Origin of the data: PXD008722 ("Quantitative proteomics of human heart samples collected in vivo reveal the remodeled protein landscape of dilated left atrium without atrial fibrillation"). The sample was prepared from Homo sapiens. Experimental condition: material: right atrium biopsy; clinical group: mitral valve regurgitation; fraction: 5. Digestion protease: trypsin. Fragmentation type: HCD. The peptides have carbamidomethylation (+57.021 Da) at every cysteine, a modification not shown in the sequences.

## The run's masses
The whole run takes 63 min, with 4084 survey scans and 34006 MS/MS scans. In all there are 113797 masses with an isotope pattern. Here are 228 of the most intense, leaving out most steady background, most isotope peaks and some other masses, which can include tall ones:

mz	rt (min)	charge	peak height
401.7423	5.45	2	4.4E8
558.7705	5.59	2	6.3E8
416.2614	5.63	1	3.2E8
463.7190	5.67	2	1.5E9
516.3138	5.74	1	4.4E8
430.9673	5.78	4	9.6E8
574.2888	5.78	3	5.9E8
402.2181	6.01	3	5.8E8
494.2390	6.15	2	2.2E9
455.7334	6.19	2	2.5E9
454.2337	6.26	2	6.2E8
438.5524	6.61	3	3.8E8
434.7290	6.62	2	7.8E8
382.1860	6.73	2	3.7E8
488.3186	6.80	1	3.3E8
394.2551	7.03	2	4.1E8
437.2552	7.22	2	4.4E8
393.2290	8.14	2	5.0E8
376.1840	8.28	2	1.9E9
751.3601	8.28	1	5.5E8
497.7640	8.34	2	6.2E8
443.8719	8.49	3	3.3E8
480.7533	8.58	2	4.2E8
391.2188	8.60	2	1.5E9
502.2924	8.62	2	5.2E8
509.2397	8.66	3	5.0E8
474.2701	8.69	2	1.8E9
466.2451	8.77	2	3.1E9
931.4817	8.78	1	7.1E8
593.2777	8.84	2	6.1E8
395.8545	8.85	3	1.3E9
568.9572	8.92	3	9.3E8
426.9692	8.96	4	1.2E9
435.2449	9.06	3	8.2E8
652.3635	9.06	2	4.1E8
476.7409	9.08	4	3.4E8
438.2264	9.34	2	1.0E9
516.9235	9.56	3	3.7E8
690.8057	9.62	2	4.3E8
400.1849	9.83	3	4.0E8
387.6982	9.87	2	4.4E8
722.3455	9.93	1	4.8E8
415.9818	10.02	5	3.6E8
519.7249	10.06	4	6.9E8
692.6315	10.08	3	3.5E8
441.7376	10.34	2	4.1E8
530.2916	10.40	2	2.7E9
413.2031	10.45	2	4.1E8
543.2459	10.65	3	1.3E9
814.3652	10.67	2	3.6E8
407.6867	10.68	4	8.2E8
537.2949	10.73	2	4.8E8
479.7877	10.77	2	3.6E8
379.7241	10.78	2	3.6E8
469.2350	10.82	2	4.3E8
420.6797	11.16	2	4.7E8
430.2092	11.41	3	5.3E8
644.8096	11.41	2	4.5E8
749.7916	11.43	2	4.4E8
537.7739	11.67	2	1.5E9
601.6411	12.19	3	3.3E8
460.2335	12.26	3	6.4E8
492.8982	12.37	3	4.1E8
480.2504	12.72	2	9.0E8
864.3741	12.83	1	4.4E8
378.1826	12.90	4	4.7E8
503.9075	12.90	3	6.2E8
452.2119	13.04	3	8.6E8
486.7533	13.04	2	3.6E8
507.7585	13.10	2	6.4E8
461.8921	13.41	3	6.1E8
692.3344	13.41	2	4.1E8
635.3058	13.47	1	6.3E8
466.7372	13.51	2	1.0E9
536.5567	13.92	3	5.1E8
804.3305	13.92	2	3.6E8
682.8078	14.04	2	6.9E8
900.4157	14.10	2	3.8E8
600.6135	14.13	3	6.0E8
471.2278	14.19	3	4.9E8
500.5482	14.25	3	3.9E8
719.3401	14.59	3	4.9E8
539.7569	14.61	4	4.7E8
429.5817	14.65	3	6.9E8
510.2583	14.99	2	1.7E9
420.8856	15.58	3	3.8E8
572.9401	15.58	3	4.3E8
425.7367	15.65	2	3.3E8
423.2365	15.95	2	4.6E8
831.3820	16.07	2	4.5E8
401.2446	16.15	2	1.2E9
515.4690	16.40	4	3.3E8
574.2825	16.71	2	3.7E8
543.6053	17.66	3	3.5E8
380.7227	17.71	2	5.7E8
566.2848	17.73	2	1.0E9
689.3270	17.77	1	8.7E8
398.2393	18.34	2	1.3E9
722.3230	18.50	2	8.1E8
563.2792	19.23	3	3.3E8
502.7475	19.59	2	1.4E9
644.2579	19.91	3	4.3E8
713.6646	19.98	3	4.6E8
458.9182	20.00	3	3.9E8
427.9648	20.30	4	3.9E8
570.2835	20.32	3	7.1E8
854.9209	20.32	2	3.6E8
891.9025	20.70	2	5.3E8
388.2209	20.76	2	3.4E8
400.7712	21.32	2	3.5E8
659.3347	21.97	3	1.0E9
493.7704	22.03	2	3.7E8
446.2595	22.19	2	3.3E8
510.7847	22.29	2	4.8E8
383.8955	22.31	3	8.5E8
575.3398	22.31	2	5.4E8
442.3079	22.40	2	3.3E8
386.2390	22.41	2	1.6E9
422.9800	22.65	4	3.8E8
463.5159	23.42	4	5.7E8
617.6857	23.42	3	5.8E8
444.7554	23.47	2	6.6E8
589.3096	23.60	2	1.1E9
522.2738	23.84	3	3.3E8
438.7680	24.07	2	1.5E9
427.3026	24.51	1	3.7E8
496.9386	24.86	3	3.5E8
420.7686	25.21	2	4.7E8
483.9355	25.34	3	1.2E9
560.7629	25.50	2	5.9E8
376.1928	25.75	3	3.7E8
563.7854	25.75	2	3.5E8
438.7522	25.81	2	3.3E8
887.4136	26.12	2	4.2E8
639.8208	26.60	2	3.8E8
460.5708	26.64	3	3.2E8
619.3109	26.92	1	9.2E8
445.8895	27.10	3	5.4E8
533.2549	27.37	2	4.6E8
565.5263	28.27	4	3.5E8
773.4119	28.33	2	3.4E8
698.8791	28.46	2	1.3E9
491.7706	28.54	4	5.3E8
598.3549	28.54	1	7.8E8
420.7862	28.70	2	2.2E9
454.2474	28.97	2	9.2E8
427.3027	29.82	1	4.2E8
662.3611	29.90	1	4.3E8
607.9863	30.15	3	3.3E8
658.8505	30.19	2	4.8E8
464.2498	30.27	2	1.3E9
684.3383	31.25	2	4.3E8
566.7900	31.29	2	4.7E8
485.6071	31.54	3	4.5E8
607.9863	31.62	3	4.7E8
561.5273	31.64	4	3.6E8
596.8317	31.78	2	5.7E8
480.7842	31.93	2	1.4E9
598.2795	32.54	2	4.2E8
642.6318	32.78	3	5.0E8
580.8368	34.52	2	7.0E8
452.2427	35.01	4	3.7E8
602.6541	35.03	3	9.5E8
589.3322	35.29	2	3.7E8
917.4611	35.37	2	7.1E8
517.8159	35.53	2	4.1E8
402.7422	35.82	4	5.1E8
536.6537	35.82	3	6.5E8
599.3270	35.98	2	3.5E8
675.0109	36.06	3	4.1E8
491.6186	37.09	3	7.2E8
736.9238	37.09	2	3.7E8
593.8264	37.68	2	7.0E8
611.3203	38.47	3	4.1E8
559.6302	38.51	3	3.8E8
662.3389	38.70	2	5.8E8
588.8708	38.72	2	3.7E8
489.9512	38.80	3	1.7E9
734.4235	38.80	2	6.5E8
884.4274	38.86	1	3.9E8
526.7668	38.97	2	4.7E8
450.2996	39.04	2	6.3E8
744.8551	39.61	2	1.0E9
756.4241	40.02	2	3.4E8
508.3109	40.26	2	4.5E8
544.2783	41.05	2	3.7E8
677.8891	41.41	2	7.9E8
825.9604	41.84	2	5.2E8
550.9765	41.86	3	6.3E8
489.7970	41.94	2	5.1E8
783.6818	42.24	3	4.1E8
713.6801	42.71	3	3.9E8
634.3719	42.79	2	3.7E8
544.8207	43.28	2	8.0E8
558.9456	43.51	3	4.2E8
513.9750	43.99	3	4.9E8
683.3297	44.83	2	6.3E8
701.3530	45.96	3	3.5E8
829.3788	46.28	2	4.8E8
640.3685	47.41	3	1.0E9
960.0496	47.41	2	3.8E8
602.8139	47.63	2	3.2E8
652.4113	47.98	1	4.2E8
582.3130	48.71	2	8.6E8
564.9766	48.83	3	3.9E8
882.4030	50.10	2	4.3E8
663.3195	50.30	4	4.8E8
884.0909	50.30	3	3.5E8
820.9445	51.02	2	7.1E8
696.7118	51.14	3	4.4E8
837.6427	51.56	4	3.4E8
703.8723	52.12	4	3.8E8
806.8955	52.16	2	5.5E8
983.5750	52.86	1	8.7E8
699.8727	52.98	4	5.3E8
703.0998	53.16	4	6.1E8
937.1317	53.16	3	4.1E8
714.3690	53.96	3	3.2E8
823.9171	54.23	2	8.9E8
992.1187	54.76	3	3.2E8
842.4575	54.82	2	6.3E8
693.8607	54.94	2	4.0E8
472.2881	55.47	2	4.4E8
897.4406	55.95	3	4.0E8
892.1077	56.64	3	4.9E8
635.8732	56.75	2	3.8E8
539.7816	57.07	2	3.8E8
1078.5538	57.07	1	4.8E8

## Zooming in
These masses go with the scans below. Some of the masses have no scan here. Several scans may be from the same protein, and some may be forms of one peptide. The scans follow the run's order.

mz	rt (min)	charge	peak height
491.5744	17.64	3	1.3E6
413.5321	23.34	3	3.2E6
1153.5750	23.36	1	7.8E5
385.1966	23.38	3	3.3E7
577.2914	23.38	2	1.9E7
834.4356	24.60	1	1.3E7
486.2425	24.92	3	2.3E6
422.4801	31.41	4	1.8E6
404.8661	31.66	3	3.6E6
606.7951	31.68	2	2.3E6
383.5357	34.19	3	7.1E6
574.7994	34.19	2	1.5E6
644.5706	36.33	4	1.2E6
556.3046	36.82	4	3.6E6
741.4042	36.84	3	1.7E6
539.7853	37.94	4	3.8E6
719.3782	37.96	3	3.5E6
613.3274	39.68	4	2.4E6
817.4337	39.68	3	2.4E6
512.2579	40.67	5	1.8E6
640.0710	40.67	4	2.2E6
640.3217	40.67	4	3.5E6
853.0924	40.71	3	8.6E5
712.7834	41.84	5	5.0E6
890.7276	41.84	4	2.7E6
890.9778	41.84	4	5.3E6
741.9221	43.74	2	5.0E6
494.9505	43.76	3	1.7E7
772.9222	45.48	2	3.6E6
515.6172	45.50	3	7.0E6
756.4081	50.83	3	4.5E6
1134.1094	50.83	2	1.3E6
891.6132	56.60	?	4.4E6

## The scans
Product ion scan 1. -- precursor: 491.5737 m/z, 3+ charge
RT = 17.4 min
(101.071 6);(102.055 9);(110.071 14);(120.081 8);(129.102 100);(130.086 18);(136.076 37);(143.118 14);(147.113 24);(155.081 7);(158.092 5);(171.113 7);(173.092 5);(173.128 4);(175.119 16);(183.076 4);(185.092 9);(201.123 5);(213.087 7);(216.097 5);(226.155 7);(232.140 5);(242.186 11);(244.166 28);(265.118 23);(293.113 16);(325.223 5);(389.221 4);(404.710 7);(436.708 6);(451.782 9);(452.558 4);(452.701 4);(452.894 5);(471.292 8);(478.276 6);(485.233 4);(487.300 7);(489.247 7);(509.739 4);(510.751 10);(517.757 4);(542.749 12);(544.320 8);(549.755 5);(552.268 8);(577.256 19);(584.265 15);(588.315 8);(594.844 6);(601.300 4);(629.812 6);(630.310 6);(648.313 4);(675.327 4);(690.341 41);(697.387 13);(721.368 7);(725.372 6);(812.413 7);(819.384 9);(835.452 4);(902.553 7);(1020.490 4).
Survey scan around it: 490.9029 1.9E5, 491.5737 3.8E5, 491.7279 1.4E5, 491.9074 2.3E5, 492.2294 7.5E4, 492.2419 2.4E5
First choice: LKM(ox)PDM(ox)HVNMPK (confidence 99%)
From: Neuroblast differentiation-associated protein AHNAK (AHNAK, Q09666)
Ions assigned: [(147.11, "y1"), (244.17, "y2"), (489.25, "y4"), (588.32, "y5"), (725.37, "y6"), (436.71, "y7++"), (542.75, "y9++"), (242.19, "b2"), (389.22, "b3"), (601.30, "b5"), (549.76, "b9++"), (129.10, "y1-H2O"), (130.09, "y1-NH3"), (226.16, "y2-H2O"), (404.71, "y7-CH4SO++"), (1020.49, "y9-CH4SO"), (510.75, "y9-CH4SO++"), (325.22, "b3-CH4SO"), (110.07, "immonium H")]

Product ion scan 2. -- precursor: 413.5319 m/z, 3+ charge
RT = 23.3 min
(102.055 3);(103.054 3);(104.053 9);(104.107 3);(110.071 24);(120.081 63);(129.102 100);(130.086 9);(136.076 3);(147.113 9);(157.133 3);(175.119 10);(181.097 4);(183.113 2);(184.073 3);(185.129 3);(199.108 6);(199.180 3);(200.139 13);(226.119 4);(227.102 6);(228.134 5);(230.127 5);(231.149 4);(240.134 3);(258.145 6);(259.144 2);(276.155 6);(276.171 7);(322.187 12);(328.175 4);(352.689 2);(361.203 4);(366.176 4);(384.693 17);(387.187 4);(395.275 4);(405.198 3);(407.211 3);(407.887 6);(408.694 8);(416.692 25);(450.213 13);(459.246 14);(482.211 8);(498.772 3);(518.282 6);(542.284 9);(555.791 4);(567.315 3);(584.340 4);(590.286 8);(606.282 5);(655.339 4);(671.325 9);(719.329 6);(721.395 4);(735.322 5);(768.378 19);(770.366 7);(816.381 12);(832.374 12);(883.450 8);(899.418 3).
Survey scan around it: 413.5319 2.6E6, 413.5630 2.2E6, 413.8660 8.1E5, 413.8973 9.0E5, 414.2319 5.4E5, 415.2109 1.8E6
First choice: FKMPEM(ox)HFR (confidence 80%); or FKM(ox)PEMHFR (confidence 15%)
The site of the modification is ambiguous.
From: Neuroblast differentiation-associated protein AHNAK (AHNAK, Q09666)
Ions assigned for the first candidate: [(175.12, "y1"), (322.19, "y2"), (459.25, "y3"), (230.13, "y3++"), (606.28, "y4"), (735.32, "y5"), (832.37, "y6"), (416.69, "y6++"), (482.21, "y7++"), (276.17, "b2"), (407.21, "b3"), (542.28, "y4-CH4SO"), (671.33, "y5-CH4SO"), (768.38, "y6-CH4SO"), (384.69, "y6-CH4SO++"), (899.42, "y7-CH4SO"), (450.21, "y7-CH4SO++"), (259.14, "b2-NH3"), (102.06, "immonium E"), (104.05, "immonium M"), (110.07, "immonium H"), (120.08, "immonium F")]

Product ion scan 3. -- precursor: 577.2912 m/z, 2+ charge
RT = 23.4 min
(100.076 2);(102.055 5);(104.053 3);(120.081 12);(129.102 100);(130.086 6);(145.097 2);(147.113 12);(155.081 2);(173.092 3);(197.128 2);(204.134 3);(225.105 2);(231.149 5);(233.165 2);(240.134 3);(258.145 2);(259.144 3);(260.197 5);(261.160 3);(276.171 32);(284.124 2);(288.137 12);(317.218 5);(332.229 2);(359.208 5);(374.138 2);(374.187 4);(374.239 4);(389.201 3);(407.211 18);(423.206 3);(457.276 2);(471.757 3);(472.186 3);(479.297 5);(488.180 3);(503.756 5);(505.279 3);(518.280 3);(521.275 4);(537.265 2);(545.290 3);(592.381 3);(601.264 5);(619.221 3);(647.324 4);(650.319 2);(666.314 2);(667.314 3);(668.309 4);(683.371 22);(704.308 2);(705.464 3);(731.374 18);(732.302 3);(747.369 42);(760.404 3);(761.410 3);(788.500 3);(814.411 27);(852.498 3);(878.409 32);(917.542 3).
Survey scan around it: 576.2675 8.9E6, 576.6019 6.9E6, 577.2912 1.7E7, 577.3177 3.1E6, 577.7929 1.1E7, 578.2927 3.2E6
First choice: FKMPEM(ox)NIK (confidence 99%)
From: Neuroblast differentiation-associated protein AHNAK (AHNAK, Q09666)
Ions assigned: [(147.11, "y1"), (260.20, "y2"), (374.24, "y3"), (521.28, "y4"), (650.32, "y5"), (747.37, "y6"), (374.19, "y6++"), (878.41, "y7"), (503.76, "y8++"), (276.17, "b2"), (407.21, "b3"), (129.10, "y1-H2O"), (130.09, "y1-NH3"), (457.28, "y4-CH4SO"), (683.37, "y6-CH4SO"), (814.41, "y7-CH4SO"), (471.76, "y8-CH4SO++"), (259.14, "b2-NH3"), (389.20, "b3-H2O"), (545.29, "parent-CH4SO++"), (374.14, "int(PEM(ox))"), (488.18, "int(PEM(ox)N)"), (601.26, "int(PEM(ox)NI)"), (102.06, "immonium E"), (104.05, "immonium M"), (120.08, "immonium F")]

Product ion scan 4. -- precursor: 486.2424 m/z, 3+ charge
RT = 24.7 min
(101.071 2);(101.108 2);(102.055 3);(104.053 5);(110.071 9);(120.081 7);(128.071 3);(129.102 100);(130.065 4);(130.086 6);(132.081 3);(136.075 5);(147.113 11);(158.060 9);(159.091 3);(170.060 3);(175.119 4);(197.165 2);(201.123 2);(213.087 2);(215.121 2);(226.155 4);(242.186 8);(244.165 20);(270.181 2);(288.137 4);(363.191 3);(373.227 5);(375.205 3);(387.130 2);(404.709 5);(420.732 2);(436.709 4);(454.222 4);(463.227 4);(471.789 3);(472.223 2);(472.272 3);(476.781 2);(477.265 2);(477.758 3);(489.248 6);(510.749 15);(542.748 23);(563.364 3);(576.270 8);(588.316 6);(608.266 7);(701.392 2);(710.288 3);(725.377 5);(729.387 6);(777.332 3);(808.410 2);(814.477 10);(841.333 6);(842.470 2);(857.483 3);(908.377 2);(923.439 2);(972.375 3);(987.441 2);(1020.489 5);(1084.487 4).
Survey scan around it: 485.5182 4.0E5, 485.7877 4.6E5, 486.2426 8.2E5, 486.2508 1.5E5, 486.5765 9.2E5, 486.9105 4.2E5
Against scan 1, this peptide measures about 15.99 Da lighter. The peaks in common include that scan's b2, y1, y2, y4, y5, y6, y7++ and y9++. Moved by the same mass: that scan's b3 to 373.23.
First choice: LKMPDM(ox)HVNMPK (confidence 99%)
From: Neuroblast differentiation-associated protein AHNAK (AHNAK, Q09666)
Ions assigned: [(147.11, "y1"), (244.17, "y2"), (375.21, "y3"), (489.25, "y4"), (588.32, "y5"), (725.38, "y6"), (363.19, "y6++"), (436.71, "y7++"), (987.44, "y8"), (1084.49, "y9"), (542.75, "y9++"), (608.27, "y10++"), (242.19, "b2"), (373.23, "b3"), (129.10, "y1-H2O"), (130.09, "y1-NH3"), (226.16, "y2-H2O"), (472.22, "y4-NH3"), (808.41, "y7-CH4SO"), (404.71, "y7-CH4SO++"), (923.44, "y8-CH4SO"), (1020.49, "y9-CH4SO"), (510.75, "y9-CH4SO++"), (576.27, "y10-CH4SO++"), (710.29, "int(PDM(ox)HVN)"), (101.11, "immonium K"), (104.05, "immonium M"), (110.07, "immonium H")]

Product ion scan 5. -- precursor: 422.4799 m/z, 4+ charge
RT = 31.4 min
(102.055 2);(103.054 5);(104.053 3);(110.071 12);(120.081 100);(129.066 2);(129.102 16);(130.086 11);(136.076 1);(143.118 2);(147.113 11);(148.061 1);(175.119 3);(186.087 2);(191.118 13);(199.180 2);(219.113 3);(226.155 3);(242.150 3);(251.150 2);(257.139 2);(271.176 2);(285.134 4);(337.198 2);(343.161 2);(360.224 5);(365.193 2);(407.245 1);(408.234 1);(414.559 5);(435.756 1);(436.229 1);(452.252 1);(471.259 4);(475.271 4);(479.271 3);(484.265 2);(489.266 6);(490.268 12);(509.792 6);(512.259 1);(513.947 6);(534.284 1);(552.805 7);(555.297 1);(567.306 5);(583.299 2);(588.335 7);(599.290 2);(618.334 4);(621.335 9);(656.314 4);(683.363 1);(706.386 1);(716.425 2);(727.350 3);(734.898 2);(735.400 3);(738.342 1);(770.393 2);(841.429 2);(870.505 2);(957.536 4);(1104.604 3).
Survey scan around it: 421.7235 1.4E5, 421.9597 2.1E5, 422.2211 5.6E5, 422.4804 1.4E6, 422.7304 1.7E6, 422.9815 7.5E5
First choice: FAGGLHFSGPKVEGGVK (confidence 99%)
From: Neuroblast differentiation-associated protein AHNAK (AHNAK, Q09666)
Ions assigned: [(147.11, "y1"), (360.22, "y4"), (489.27, "y5"), (588.34, "y6"), (716.43, "y7"), (407.25, "y8++"), (870.51, "y9"), (435.76, "y9++"), (957.54, "y10"), (479.27, "y10++"), (1104.60, "y11"), (552.81, "y11++"), (621.34, "y12++"), (414.56, "y12+++"), (452.25, "y13+++"), (706.39, "y14++"), (471.26, "y14+++"), (734.90, "y15++"), (490.27, "y15+++"), (513.95, "y16+++"), (219.11, "b2"), (583.30, "b6"), (129.10, "y1-H2O"), (130.09, "y1-NH3"), (191.12, "a2"), (129.07, "int(AG)"), (186.09, "int(AGG)"), (226.16, "int(PK)"), (251.15, "int(LH)"), (257.14, "int(HF-CO)"), (285.13, "int(HF)"), (343.16, "int(VEGG)"), (365.19, "int(GGLH)"), (102.06, "immonium E"), (110.07, "immonium H"), (120.08, "immonium F"), (735.40, "y15++ isotope")]

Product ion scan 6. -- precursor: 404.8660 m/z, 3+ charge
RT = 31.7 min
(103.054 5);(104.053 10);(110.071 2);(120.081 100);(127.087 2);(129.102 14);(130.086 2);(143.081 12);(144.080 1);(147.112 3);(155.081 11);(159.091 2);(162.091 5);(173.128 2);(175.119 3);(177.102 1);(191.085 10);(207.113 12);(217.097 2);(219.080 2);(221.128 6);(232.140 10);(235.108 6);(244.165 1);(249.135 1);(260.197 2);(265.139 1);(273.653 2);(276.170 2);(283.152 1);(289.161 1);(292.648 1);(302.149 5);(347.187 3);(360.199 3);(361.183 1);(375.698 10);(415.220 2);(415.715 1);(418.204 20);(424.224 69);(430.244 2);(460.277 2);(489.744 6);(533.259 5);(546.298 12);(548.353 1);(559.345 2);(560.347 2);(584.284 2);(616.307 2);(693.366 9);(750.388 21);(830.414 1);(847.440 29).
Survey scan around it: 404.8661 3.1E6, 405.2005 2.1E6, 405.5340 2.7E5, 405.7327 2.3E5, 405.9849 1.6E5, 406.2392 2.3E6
First choice: FSMPGFKGEGR (confidence 99%)
From: Neuroblast differentiation-associated protein AHNAK (AHNAK, Q09666)
Ions assigned: [(175.12, "y1"), (232.14, "y2"), (361.18, "y3"), (418.20, "y4"), (546.30, "y5"), (273.65, "y5++"), (693.37, "y6"), (347.19, "y6++"), (750.39, "y7"), (375.70, "y7++"), (847.44, "y8"), (424.22, "y8++"), (283.15, "y8+++"), (489.74, "y9++"), (533.26, "y10++"), (235.11, "b2"), (265.14, "y5-NH3++"), (830.41, "y8-NH3"), (415.22, "y8-H2O++"), (415.72, "y8-NH3++"), (217.10, "b2-H2O"), (207.11, "a2"), (127.09, "int(PG-CO)"), (155.08, "int(PG)"), (191.09, "int(SM-CO)"), (219.08, "int(SM)"), (276.17, "int(FK)"), (302.15, "int(PGF)"), (430.24, "int(PGFK)"), (616.31, "int(PGFKGE)"), (104.05, "immonium M"), (120.08, "immonium F")]

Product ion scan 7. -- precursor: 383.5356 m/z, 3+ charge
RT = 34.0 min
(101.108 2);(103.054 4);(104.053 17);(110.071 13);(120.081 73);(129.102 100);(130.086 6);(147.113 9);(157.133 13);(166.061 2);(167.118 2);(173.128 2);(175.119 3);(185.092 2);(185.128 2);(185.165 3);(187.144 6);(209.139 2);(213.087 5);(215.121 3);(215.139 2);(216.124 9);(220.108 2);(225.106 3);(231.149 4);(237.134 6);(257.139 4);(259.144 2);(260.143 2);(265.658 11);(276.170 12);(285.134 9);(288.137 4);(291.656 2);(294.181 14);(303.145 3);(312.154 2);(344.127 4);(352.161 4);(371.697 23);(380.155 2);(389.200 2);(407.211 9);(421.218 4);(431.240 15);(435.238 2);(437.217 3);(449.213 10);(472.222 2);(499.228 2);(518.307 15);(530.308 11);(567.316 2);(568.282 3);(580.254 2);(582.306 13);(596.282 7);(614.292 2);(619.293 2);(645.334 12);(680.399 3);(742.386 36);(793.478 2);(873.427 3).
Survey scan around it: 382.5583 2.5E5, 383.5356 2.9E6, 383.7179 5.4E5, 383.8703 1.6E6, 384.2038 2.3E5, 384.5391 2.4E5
First choice: FKMPDVHFK (confidence 99%)
From: Neuroblast differentiation-associated protein AHNAK (AHNAK, Q09666)
Ions assigned: [(147.11, "y1"), (294.18, "y2"), (431.24, "y3"), (216.12, "y3++"), (530.31, "y4"), (265.66, "y4++"), (645.33, "y5"), (742.39, "y6"), (371.70, "y6++"), (873.43, "y7"), (437.22, "y7++"), (276.17, "b2"), (407.21, "b3"), (619.29, "b5"), (129.10, "y1-H2O"), (130.09, "y1-NH3"), (259.14, "b2-NH3"), (389.20, "b3-H2O"), (185.09, "int(PD-CO)"), (209.14, "int(VH-CO)"), (213.09, "int(PD)"), (237.13, "int(VH)"), (257.14, "int(HF-CO)"), (260.14, "int(KM)"), (285.13, "int(HF)"), (312.15, "int(PDV)"), (344.13, "int(MPD)"), (352.16, "int(DVH)"), (449.21, "int(PDVH)"), (472.22, "int(KMPD)"), (499.23, "int(DVHF)"), (596.28, "int(PDVHF)"), (101.11, "immonium K"), (104.05, "immonium M"), (110.07, "immonium H"), (120.08, "immonium F")]

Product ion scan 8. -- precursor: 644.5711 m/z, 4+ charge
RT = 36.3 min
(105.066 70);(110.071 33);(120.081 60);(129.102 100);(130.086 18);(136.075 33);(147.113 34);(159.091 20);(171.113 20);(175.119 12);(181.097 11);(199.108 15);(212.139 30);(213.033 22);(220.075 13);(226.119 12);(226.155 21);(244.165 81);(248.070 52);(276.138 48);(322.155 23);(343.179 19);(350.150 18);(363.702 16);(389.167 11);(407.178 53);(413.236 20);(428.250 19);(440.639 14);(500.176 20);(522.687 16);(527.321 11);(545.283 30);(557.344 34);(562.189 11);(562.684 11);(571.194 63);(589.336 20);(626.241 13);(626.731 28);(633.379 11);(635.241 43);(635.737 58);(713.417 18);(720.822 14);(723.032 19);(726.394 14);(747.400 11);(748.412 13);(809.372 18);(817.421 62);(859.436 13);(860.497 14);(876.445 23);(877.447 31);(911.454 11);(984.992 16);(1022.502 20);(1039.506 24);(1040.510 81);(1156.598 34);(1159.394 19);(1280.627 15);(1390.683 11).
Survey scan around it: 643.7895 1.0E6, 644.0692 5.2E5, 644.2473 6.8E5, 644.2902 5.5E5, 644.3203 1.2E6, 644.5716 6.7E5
First choice: M(ox)KMPTFSTPGAKGEGPDVHMTLPK picked at isotope +2 (confidence 85%); or MKM(ox)PTFSTPGAKGEGPDVHMTLPK picked at isotope +2 (confidence 5%)
The site of the modification is ambiguous.
From: Neuroblast differentiation-associated protein AHNAK (AHNAK, Q09666)
Ions assigned for the first candidate: [(147.11, "y1"), (244.17, "y2"), (589.34, "y5"), (726.39, "y6"), (363.70, "y6++"), (413.24, "y7++"), (1280.63, "y12"), (817.42, "y16++"), (545.28, "y16+++"), (911.45, "y18++"), (984.99, "y19++"), (723.03, "y21+++"), (276.14, "b2"), (407.18, "b3"), (129.10, "y1-H2O"), (130.09, "y1-NH3"), (226.16, "y2-H2O"), (859.44, "y17-NH3++"), (212.14, "b2-CH4SO"), (343.18, "b3-CH4SO"), (389.17, "b3-H2O"), (226.12, "int(PGA)"), (110.07, "immonium H"), (120.08, "immonium F")]

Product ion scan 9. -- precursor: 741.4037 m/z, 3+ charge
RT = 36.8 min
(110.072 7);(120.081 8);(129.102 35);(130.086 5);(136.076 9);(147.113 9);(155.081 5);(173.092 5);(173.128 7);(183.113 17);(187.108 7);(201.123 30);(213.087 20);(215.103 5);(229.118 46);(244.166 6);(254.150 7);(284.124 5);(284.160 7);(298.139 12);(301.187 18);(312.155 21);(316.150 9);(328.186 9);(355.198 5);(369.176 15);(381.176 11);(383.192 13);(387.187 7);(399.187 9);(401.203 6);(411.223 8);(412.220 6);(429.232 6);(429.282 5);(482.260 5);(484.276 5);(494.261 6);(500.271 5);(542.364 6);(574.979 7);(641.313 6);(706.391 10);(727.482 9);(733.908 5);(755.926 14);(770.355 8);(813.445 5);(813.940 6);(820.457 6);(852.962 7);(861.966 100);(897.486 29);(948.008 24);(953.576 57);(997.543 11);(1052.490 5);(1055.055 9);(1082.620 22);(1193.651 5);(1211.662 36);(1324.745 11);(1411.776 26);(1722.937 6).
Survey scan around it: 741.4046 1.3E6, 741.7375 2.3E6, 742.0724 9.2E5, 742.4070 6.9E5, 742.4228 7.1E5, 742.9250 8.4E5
First choice: IDVTAPDVSIEEPEGKLKGPK (confidence 99%)
From: Neuroblast differentiation-associated protein AHNAK (AHNAK, Q09666)
Ions assigned: [(147.11, "y1"), (244.17, "y2"), (301.19, "y3"), (429.28, "y4"), (542.36, "y5"), (727.48, "y7"), (953.58, "y9"), (1082.62, "y10"), (1211.66, "y11"), (1324.75, "y12"), (1411.78, "y13"), (706.39, "y13++"), (755.93, "y14++"), (813.45, "y15++"), (1722.94, "y16"), (861.97, "y16++"), (897.49, "y17++"), (948.01, "y18++"), (997.54, "y19++"), (1055.06, "y20++"), (229.12, "b2"), (328.19, "b3"), (429.23, "b4"), (500.27, "b5"), (129.10, "y1-H2O"), (130.09, "y1-NH3"), (284.16, "y3-NH3"), (1193.65, "y11-H2O"), (852.96, "y16-H2O++"), (411.22, "b4-H2O"), (482.26, "b5-H2O"), (201.12, "a2"), (155.08, "int(GP)"), (173.09, "int(TA)"), (187.11, "int(VS)"), (213.09, "int(PD)"), (215.10, "int(DV)"), (284.12, "int(APD)"), (298.14, "int(DVT-H2O)"), (312.16, "int(PDV)"), (316.15, "int(DVT)"), (383.19, "int(APDV)"), (387.19, "int(DVTA)"), (399.19, "int(PDVS)"), (412.22, "int(PEGK)"), (641.31, "int(PDVSIE)"), (813.94, "y15++ isotope")]

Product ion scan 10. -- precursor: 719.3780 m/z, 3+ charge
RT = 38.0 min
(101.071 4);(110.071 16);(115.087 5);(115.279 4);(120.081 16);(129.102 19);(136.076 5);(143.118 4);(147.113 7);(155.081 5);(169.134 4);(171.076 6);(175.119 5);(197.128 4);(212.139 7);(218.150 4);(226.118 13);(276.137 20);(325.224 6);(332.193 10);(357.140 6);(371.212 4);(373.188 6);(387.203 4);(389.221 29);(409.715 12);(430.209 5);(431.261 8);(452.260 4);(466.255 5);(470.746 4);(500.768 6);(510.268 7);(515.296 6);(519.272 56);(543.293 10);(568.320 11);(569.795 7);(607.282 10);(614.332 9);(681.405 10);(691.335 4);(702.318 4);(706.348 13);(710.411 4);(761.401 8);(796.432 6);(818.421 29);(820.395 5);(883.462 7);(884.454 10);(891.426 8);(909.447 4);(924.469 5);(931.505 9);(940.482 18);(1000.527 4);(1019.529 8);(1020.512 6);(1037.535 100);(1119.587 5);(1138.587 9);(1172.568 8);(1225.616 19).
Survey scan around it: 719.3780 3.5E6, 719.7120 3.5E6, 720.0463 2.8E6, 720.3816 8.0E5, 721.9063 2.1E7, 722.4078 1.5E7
First choice: M(ox)KLPQFGISTPGSDLHVNAK (confidence 99%)
From: Neuroblast differentiation-associated protein AHNAK (AHNAK, Q09666)
Ions assigned: [(147.11, "y1"), (218.15, "y2"), (332.19, "y3"), (431.26, "y4"), (568.32, "y5"), (681.41, "y6"), (796.43, "y7"), (883.46, "y8"), (940.48, "y9"), (470.75, "y9++"), (1037.54, "y10"), (519.27, "y10++"), (1138.59, "y11"), (569.80, "y11++"), (1225.62, "y12"), (884.45, "y17++"), (276.14, "b2"), (389.22, "b3"), (614.33, "b5"), (761.40, "b6"), (818.42, "b7"), (409.72, "b7++"), (931.51, "b8"), (466.26, "b8++"), (1119.59, "b10"), (129.10, "y1-H2O"), (1019.53, "y10-H2O"), (1020.51, "y10-NH3"), (510.27, "y10-H2O++"), (212.14, "b2-CH4SO"), (325.22, "b3-CH4SO"), (371.21, "b3-H2O"), (1000.53, "b9-H2O"), (500.77, "b9-H2O++"), (155.08, "int(PG)"), (226.12, "int(PQ)"), (357.14, "int(PGSD)"), (373.19, "int(PQF)"), (430.21, "int(PQFG)"), (543.29, "int(PQFGI)"), (607.28, "int(PGSDLH)"), (101.07, "immonium Q"), (110.07, "immonium H"), (120.08, "immonium F")]

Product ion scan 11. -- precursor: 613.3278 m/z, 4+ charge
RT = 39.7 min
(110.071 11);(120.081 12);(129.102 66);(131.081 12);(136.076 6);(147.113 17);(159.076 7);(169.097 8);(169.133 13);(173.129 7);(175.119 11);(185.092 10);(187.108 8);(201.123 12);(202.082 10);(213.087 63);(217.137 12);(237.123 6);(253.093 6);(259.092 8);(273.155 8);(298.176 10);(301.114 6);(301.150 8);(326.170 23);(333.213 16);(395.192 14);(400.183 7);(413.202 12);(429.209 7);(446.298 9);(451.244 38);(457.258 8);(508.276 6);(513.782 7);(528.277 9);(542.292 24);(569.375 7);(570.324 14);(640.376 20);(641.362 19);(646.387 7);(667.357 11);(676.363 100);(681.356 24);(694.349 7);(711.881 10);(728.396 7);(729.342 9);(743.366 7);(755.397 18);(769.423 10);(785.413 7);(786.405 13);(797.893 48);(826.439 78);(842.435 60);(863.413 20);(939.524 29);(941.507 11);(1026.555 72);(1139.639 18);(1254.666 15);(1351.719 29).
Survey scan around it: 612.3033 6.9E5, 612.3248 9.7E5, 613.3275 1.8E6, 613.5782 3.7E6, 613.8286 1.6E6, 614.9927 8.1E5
First choice: IKGGADVSGGVSAPDISLGEGHLSVK (confidence 99%)
From: Neuroblast differentiation-associated protein AHNAK (AHNAK, Q09666)
Ions assigned: [(147.11, "y1"), (333.21, "y3"), (446.30, "y4"), (640.38, "y6"), (769.42, "y7"), (826.44, "y8"), (939.52, "y9"), (1026.56, "y10"), (513.78, "y10++"), (1139.64, "y11"), (570.32, "y11++"), (1254.67, "y12"), (1351.72, "y13"), (676.36, "y13++"), (451.24, "y13+++"), (711.88, "y14++"), (755.40, "y15++"), (542.29, "b6"), (641.36, "b7"), (728.40, "b8"), (785.41, "b9"), (842.44, "b10"), (941.51, "b11"), (129.10, "y1-H2O"), (667.36, "y13-H2O++"), (131.08, "int(SA-CO)"), (159.08, "int(SA)"), (169.10, "int(AP)"), (173.13, "int(IS-CO)"), (185.09, "int(PD-CO)"), (187.11, "int(VS)"), (201.12, "int(IS)"), (202.08, "int(SGG)"), (213.09, "int(PD)"), (301.11, "int(GGAD)"), (301.15, "int(VSGG)"), (326.17, "int(PDI)"), (413.20, "int(PDIS)"), (110.07, "immonium H")]

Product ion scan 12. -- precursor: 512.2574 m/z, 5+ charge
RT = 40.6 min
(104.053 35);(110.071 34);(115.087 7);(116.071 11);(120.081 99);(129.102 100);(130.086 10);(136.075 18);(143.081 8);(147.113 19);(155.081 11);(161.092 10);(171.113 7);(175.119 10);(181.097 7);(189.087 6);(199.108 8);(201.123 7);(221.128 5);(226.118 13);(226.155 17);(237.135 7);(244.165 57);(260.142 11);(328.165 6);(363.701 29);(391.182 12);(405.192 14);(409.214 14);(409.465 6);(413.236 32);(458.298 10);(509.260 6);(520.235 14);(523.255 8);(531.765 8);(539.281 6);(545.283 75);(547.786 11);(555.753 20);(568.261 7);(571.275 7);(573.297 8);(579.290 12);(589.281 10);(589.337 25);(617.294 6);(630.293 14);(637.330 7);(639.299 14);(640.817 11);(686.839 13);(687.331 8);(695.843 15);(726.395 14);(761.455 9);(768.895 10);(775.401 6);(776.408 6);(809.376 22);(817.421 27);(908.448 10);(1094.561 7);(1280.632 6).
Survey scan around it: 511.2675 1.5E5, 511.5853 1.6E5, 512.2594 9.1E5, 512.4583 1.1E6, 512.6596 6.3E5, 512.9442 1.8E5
First choice: MKMPTFSTPGAKGEGPDVHMTLPK (confidence 99%)
From: Neuroblast differentiation-associated protein AHNAK (AHNAK, Q09666)
Ions assigned: [(147.11, "y1"), (244.17, "y2"), (458.30, "y4"), (589.34, "y5"), (726.40, "y6"), (363.70, "y6++"), (413.24, "y7++"), (1094.56, "y10"), (547.79, "y10++"), (1280.63, "y12"), (640.82, "y12++"), (768.90, "y15++"), (817.42, "y16++"), (545.28, "y16+++"), (260.14, "b2"), (391.18, "b3"), (589.28, "b5"), (129.10, "y1-H2O"), (130.09, "y1-NH3"), (226.16, "y2-H2O"), (571.28, "b5-H2O"), (155.08, "int(PG)"), (161.09, "int(ST-CO)"), (171.11, "int(PT-CO)"), (181.10, "int(PT-H2O)"), (189.09, "int(ST)"), (199.11, "int(PT)"), (226.12, "int(PGA)"), (237.14, "int(VH)"), (104.05, "immonium M"), (110.07, "immonium H"), (120.08, "immonium F")]

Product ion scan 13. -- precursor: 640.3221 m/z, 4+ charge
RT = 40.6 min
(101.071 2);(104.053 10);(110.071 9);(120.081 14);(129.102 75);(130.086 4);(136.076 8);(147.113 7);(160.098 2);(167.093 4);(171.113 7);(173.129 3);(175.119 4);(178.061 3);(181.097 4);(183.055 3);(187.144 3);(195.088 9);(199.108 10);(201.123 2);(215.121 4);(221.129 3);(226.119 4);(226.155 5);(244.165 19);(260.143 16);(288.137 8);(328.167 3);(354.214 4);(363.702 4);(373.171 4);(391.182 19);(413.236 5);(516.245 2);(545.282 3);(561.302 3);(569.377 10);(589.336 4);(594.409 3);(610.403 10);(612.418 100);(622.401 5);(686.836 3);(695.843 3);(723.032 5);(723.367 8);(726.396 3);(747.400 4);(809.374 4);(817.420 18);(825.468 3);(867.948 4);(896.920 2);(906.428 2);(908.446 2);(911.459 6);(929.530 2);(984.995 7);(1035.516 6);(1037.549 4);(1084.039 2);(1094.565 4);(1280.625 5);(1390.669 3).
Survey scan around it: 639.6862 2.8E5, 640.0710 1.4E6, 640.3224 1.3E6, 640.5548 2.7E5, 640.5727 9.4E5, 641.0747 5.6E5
First choice: MKMPTFSTPGAKGEGPDVHMTLPK picked at isotope +1 (confidence 99%)
From: Neuroblast differentiation-associated protein AHNAK (AHNAK, Q09666)
Ions assigned: [(147.11, "y1"), (244.17, "y2"), (589.34, "y5"), (726.40, "y6"), (363.70, "y6++"), (825.47, "y7"), (413.24, "y7++"), (1037.55, "y9"), (1094.57, "y10"), (1280.63, "y12"), (817.42, "y16++"), (545.28, "y16+++"), (867.95, "y17++"), (911.46, "y18++"), (985.00, "y19++"), (1035.52, "y20++"), (1084.04, "y21++"), (723.03, "y21+++"), (260.14, "b2"), (391.18, "b3"), (129.10, "y1-H2O"), (130.09, "y1-NH3"), (226.16, "y2-H2O"), (373.17, "b3-H2O"), (906.43, "b8-H2O"), (226.12, "int(PGA)"), (354.21, "int(PGAK)"), (104.05, "immonium M"), (110.07, "immonium H"), (120.08, "immonium F"), (723.37, "y21+++ isotope")]

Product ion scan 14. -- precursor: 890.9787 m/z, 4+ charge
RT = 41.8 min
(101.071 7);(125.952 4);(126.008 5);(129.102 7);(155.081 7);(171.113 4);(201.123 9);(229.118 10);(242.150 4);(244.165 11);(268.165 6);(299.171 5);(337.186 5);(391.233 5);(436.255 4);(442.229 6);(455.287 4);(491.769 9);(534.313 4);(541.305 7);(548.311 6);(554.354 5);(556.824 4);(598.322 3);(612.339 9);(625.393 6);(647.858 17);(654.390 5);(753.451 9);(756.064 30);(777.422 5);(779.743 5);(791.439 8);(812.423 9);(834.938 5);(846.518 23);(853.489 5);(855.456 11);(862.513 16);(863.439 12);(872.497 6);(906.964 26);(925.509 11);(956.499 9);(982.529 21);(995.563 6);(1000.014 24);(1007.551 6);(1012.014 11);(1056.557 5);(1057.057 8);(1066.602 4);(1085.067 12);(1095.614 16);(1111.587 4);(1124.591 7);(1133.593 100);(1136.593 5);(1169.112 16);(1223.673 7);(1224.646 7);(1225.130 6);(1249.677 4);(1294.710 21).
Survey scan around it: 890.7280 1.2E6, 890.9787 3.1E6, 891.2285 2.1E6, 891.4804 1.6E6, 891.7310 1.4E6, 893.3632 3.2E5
First choice: VEGGVKGGQIGLQAPGLSVSGPQGHLESGSGKVTFPK picked at isotope +1 (confidence 99%)
From: Neuroblast differentiation-associated protein AHNAK (AHNAK, Q09666)
Ions assigned: [(244.17, "y2"), (391.23, "y3"), (1007.55, "y10"), (1136.59, "y11"), (1249.68, "y12"), (834.94, "y16++"), (906.96, "y18++"), (956.50, "y19++"), (1000.01, "y20++"), (1056.56, "y21++"), (1085.07, "y22++"), (1133.59, "y23++"), (756.06, "y23+++"), (1169.11, "y24++"), (779.74, "y24+++"), (229.12, "b2"), (442.23, "b5"), (812.42, "b9"), (925.51, "b10"), (982.53, "b11"), (491.77, "b11++"), (1095.61, "b12"), (548.31, "b12++"), (1223.67, "b13"), (612.34, "b13++"), (1294.71, "b14"), (647.86, "b14++"), (129.10, "y1-H2O"), (1124.59, "y23-H2O++"), (201.12, "a2"), (155.08, "int(PG)"), (171.11, "int(IG)"), (242.15, "int(QI)"), (268.17, "int(PGL)"), (299.17, "int(GQI)"), (101.07, "immonium Q"), (1057.06, "y21++ isotope")]

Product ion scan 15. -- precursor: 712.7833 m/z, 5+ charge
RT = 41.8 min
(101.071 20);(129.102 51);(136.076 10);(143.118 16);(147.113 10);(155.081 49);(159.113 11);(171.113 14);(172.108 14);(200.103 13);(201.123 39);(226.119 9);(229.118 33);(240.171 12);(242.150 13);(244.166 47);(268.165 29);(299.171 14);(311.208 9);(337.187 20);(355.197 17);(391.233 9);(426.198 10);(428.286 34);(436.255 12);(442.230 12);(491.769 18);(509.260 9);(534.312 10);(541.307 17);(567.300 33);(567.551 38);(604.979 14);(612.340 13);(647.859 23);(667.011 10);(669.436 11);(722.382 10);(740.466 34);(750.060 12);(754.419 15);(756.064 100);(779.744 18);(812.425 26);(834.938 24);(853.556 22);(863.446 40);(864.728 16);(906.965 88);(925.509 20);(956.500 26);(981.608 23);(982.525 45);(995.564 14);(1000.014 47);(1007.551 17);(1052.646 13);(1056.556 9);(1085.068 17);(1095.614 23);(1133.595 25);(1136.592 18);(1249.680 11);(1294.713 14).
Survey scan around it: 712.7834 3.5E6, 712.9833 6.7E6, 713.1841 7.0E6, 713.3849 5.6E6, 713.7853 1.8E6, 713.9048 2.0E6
First choice: VEGGVKGGQIGLQAPGLSVSGPQGHLESGSGKVTFPK (confidence 99%)
From: Neuroblast differentiation-associated protein AHNAK (AHNAK, Q09666)
Ions assigned: [(147.11, "y1"), (244.17, "y2"), (391.23, "y3"), (1007.55, "y10"), (1136.59, "y11"), (1249.68, "y12"), (722.38, "y14++"), (834.94, "y16++"), (863.45, "y17++"), (906.97, "y18++"), (604.98, "y18+++"), (956.50, "y19++"), (1000.01, "y20++"), (667.01, "y20+++"), (1056.56, "y21++"), (1085.07, "y22++"), (1133.60, "y23++"), (756.06, "y23+++"), (779.74, "y24+++"), (229.12, "b2"), (442.23, "b5"), (812.43, "b9"), (925.51, "b10"), (982.53, "b11"), (491.77, "b11++"), (1095.61, "b12"), (612.34, "b13++"), (1294.71, "b14"), (647.86, "b14++"), (129.10, "y1-H2O"), (201.12, "a2"), (143.12, "int(IG-CO)"), (155.08, "int(PG)"), (171.11, "int(IG)"), (172.11, "int(QA-CO)"), (200.10, "int(QA)"), (226.12, "int(PQ)"), (242.15, "int(QI)"), (268.17, "int(PGL)"), (299.17, "int(GQI)"), (355.20, "int(PGLS)"), (101.07, "immonium Q")]
Further peaks fit a co-eluting peptide: GDVTAQIALQPALK, charge 2, m/z 712.91; its peaks: y4 428.29, y7 740.47, y8 853.56, y9 981.61, y10 1052.65

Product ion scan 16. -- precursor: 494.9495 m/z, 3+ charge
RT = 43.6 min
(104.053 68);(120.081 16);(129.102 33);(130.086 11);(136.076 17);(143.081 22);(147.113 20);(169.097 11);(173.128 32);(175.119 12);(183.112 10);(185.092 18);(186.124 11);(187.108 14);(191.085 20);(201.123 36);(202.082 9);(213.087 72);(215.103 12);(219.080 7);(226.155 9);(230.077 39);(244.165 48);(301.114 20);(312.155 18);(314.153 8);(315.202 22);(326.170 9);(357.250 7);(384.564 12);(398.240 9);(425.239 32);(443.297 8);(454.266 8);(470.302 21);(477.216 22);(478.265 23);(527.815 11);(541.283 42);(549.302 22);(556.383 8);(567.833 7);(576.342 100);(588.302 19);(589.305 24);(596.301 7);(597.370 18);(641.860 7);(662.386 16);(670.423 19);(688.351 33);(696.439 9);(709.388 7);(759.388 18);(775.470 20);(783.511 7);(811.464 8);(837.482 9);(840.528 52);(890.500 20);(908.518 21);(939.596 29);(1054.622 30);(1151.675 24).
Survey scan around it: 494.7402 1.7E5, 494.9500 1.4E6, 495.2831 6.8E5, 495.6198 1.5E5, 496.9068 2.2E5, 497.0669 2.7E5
First choice: ISMPDVGLNLKAPK (confidence 99%)
From: Neuroblast differentiation-associated protein AHNAK (AHNAK, Q09666)
Ions assigned: [(147.11, "y1"), (244.17, "y2"), (315.20, "y3"), (443.30, "y4"), (556.38, "y5"), (670.42, "y6"), (783.51, "y7"), (840.53, "y8"), (939.60, "y9"), (470.30, "y9++"), (1054.62, "y10"), (527.82, "y10++"), (1151.68, "y11"), (576.34, "y11++"), (384.56, "y11+++"), (641.86, "y12++"), (201.12, "b2"), (129.10, "y1-H2O"), (130.09, "y1-NH3"), (226.16, "y2-H2O"), (567.83, "y11-NH3++"), (183.11, "b2-H2O"), (314.15, "b3-H2O"), (173.13, "a2"), (169.10, "int(AP)"), (185.09, "int(PD-CO)"), (187.11, "int(DV-CO)"), (191.09, "int(SM-CO)"), (213.09, "int(PD)"), (215.10, "int(DV)"), (219.08, "int(SM)"), (312.16, "int(PDV)"), (398.24, "int(GLNL)"), (596.30, "int(PDVGLN)"), (104.05, "immonium M")]

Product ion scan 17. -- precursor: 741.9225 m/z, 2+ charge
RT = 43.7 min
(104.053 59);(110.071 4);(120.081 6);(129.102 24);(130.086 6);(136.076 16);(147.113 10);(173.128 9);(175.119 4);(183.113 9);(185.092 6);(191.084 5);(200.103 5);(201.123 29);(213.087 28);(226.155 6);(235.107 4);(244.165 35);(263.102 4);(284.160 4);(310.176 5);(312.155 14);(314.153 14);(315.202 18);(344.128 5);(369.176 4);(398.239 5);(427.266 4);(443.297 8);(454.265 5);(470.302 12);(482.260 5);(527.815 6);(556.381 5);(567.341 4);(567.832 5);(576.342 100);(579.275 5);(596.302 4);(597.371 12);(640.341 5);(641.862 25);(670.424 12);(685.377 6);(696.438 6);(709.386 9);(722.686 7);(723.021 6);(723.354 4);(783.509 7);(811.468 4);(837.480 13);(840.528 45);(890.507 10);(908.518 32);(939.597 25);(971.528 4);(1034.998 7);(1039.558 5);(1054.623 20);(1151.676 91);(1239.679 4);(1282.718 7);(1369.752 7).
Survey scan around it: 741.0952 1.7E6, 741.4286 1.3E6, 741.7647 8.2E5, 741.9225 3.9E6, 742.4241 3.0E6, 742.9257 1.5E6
Same neutral mass as scan 16, at another charge and at about the same time. The peaks in common include that scan's y8, y9, y9++, y10, y10++, y11, y11++ and y12++.
First choice: ISMPDVGLNLKAPK (confidence 99%)
From: Neuroblast differentiation-associated protein AHNAK (AHNAK, Q09666)
Ions assigned: [(147.11, "y1"), (244.17, "y2"), (315.20, "y3"), (443.30, "y4"), (556.38, "y5"), (670.42, "y6"), (783.51, "y7"), (840.53, "y8"), (939.60, "y9"), (470.30, "y9++"), (1054.62, "y10"), (527.82, "y10++"), (1151.68, "y11"), (576.34, "y11++"), (1282.72, "y12"), (641.86, "y12++"), (1369.75, "y13"), (685.38, "y13++"), (201.12, "b2"), (1239.68, "b12"), (129.10, "y1-H2O"), (130.09, "y1-NH3"), (226.16, "y2-H2O"), (567.34, "y11-H2O++"), (567.83, "y11-NH3++"), (183.11, "b2-H2O"), (314.15, "b3-H2O"), (173.13, "a2"), (185.09, "int(PD-CO)"), (213.09, "int(PD)"), (312.16, "int(PDV)"), (344.13, "int(MPD)"), (369.18, "int(PDVG)"), (398.24, "int(GLNL)"), (427.27, "int(NLKA)"), (482.26, "int(PDVGL)"), (596.30, "int(PDVGLN)"), (104.05, "immonium M")]

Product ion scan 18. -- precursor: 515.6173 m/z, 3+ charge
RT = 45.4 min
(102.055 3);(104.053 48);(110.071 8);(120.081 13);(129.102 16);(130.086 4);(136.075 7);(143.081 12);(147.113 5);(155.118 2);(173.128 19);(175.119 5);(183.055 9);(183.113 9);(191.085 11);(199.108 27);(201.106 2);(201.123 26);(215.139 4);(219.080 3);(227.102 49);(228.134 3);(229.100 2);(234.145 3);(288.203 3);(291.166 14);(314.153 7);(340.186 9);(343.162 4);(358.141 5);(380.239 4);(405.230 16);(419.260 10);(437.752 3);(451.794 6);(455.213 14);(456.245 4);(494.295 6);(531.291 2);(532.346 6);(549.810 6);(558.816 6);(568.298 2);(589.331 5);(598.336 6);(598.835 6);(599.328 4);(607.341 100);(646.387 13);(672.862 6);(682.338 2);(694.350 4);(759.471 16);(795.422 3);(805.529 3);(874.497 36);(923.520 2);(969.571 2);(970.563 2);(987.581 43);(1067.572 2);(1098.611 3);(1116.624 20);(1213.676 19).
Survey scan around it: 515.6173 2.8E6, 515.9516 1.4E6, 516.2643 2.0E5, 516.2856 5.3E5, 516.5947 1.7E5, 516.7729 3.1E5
First choice: ISMPEIDLNLKGSK (confidence 99%)
From: Neuroblast differentiation-associated protein AHNAK (AHNAK, Q09666)
Ions assigned: [(147.11, "y1"), (234.15, "y2"), (291.17, "y3"), (419.26, "y4"), (532.35, "y5"), (646.39, "y6"), (759.47, "y7"), (380.24, "y7++"), (874.50, "y8"), (437.75, "y8++"), (987.58, "y9"), (494.30, "y9++"), (1116.62, "y10"), (558.82, "y10++"), (1213.68, "y11"), (607.34, "y11++"), (405.23, "y11+++"), (672.86, "y12++"), (201.12, "b2"), (129.10, "y1-H2O"), (130.09, "y1-NH3"), (969.57, "y9-H2O"), (970.56, "y9-NH3"), (1098.61, "y10-H2O"), (549.81, "y10-H2O++"), (598.34, "y11-H2O++"), (183.11, "b2-H2O"), (314.15, "b3-H2O"), (173.13, "a2"), (191.09, "int(SM-CO)"), (199.11, "int(PE-CO)"), (201.11, "int(MP-CO)"), (219.08, "int(SM)"), (227.10, "int(PE)"), (228.13, "int(LN)"), (229.10, "int(MP)"), (340.19, "int(PEI)"), (343.16, "int(DLN)"), (358.14, "int(MPE)"), (455.21, "int(PEID)"), (456.25, "int(IDLN)"), (568.30, "int(PEIDL)"), (682.34, "int(PEIDLN)"), (102.06, "immonium E"), (104.05, "immonium M"), (598.84, "y11-H2O++ isotope")]

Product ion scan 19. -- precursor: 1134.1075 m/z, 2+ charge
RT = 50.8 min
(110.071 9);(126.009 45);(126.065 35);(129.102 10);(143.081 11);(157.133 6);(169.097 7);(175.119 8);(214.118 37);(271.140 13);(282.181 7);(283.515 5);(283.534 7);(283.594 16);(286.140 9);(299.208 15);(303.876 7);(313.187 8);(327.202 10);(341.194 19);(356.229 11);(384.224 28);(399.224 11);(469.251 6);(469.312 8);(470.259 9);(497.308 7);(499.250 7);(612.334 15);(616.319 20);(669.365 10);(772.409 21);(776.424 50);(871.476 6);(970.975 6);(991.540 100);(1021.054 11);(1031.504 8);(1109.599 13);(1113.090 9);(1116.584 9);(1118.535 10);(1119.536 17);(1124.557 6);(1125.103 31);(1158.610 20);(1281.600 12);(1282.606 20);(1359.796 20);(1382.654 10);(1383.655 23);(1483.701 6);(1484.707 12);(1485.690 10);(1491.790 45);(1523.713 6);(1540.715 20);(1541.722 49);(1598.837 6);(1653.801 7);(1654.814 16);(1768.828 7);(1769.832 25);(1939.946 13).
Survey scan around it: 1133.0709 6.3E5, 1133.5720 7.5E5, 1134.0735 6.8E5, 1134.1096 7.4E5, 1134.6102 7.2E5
First choice: GLDLGGRGGVQVPAVDISSSLGGR (confidence 90%)
From: Neuroblast differentiation-associated protein AHNAK (AHNAK, Q09666)
Ions assigned: [(175.12, "y1"), (776.42, "y8"), (1158.61, "y12"), (1598.84, "y17"), (991.54, "y21++"), (286.14, "b3"), (399.22, "b4"), (669.37, "b7"), (1109.60, "b12"), (1491.79, "b16"), (1125.10, "parent-H2O++"), (214.12, "int(GGV)"), (327.20, "int(VQV)"), (384.22, "int(GVQV)")]

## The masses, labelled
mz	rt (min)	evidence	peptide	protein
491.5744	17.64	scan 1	LKM(ox)PDM(ox)HVNMPK	AHNAK
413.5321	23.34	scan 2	FKMPEM(ox)HFR (site uncertain)	AHNAK
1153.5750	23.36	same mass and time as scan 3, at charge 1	FKMPEM(ox)NIK	AHNAK
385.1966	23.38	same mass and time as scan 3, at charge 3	FKMPEM(ox)NIK	AHNAK
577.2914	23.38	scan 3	FKMPEM(ox)NIK	AHNAK
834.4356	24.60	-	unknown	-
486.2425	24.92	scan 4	LKMPDM(ox)HVNMPK	AHNAK
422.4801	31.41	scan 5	FAGGLHFSGPKVEGGVK	AHNAK
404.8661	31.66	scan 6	FSMPGFKGEGR	AHNAK
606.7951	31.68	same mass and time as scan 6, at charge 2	FSMPGFKGEGR	AHNAK
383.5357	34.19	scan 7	FKMPDVHFK	AHNAK
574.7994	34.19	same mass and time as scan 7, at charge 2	FKMPDVHFK	AHNAK
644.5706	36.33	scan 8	M(ox)KMPTFSTPGAKGEGPDVHMTLPK picked at isotope +2 (site uncertain)	AHNAK
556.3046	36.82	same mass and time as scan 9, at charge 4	IDVTAPDVSIEEPEGKLKGPK	AHNAK
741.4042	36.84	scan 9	IDVTAPDVSIEEPEGKLKGPK	AHNAK
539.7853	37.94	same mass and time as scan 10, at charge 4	M(ox)KLPQFGISTPGSDLHVNAK	AHNAK
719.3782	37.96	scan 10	M(ox)KLPQFGISTPGSDLHVNAK	AHNAK
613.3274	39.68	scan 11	IKGGADVSGGVSAPDISLGEGHLSVK	AHNAK
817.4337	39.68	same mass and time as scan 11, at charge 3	IKGGADVSGGVSAPDISLGEGHLSVK	AHNAK
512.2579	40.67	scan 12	MKMPTFSTPGAKGEGPDVHMTLPK	AHNAK
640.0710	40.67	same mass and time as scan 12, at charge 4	MKMPTFSTPGAKGEGPDVHMTLPK	AHNAK
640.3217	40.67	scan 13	MKMPTFSTPGAKGEGPDVHMTLPK picked at isotope +1	AHNAK
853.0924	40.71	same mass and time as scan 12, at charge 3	MKMPTFSTPGAKGEGPDVHMTLPK	AHNAK
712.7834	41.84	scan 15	VEGGVKGGQIGLQAPGLSVSGPQGHLESGSGKVTFPK	AHNAK
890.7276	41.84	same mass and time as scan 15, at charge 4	VEGGVKGGQIGLQAPGLSVSGPQGHLESGSGKVTFPK	AHNAK
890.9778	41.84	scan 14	VEGGVKGGQIGLQAPGLSVSGPQGHLESGSGKVTFPK picked at isotope +1	AHNAK
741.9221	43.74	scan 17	ISMPDVGLNLKAPK	AHNAK
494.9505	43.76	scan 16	ISMPDVGLNLKAPK	AHNAK
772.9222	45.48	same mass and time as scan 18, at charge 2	ISMPEIDLNLKGSK	AHNAK
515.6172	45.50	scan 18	ISMPEIDLNLKGSK	AHNAK
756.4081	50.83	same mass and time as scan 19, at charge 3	GLDLGGRGGVQVPAVDISSSLGGR	AHNAK
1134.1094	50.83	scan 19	GLDLGGRGGVQVPAVDISSSLGGR	AHNAK
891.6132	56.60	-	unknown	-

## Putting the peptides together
- Scans 1, 2, 3, 4, 5, 6, 7, 8, 9, 10, 11, 12, 13, 14, 15, 16, 17, 18 and 19: 14 peptides of Neuroblast differentiation-associated protein AHNAK (AHNAK, Q09666). These scans cover residues 264-287, 631-654, 785-814, 1055-1063, 1262-1272, 1579-1592, 3281-3306, 4507-4515, 5406-5425, 5566-5591 and 5613-5660 of its 5890 residues.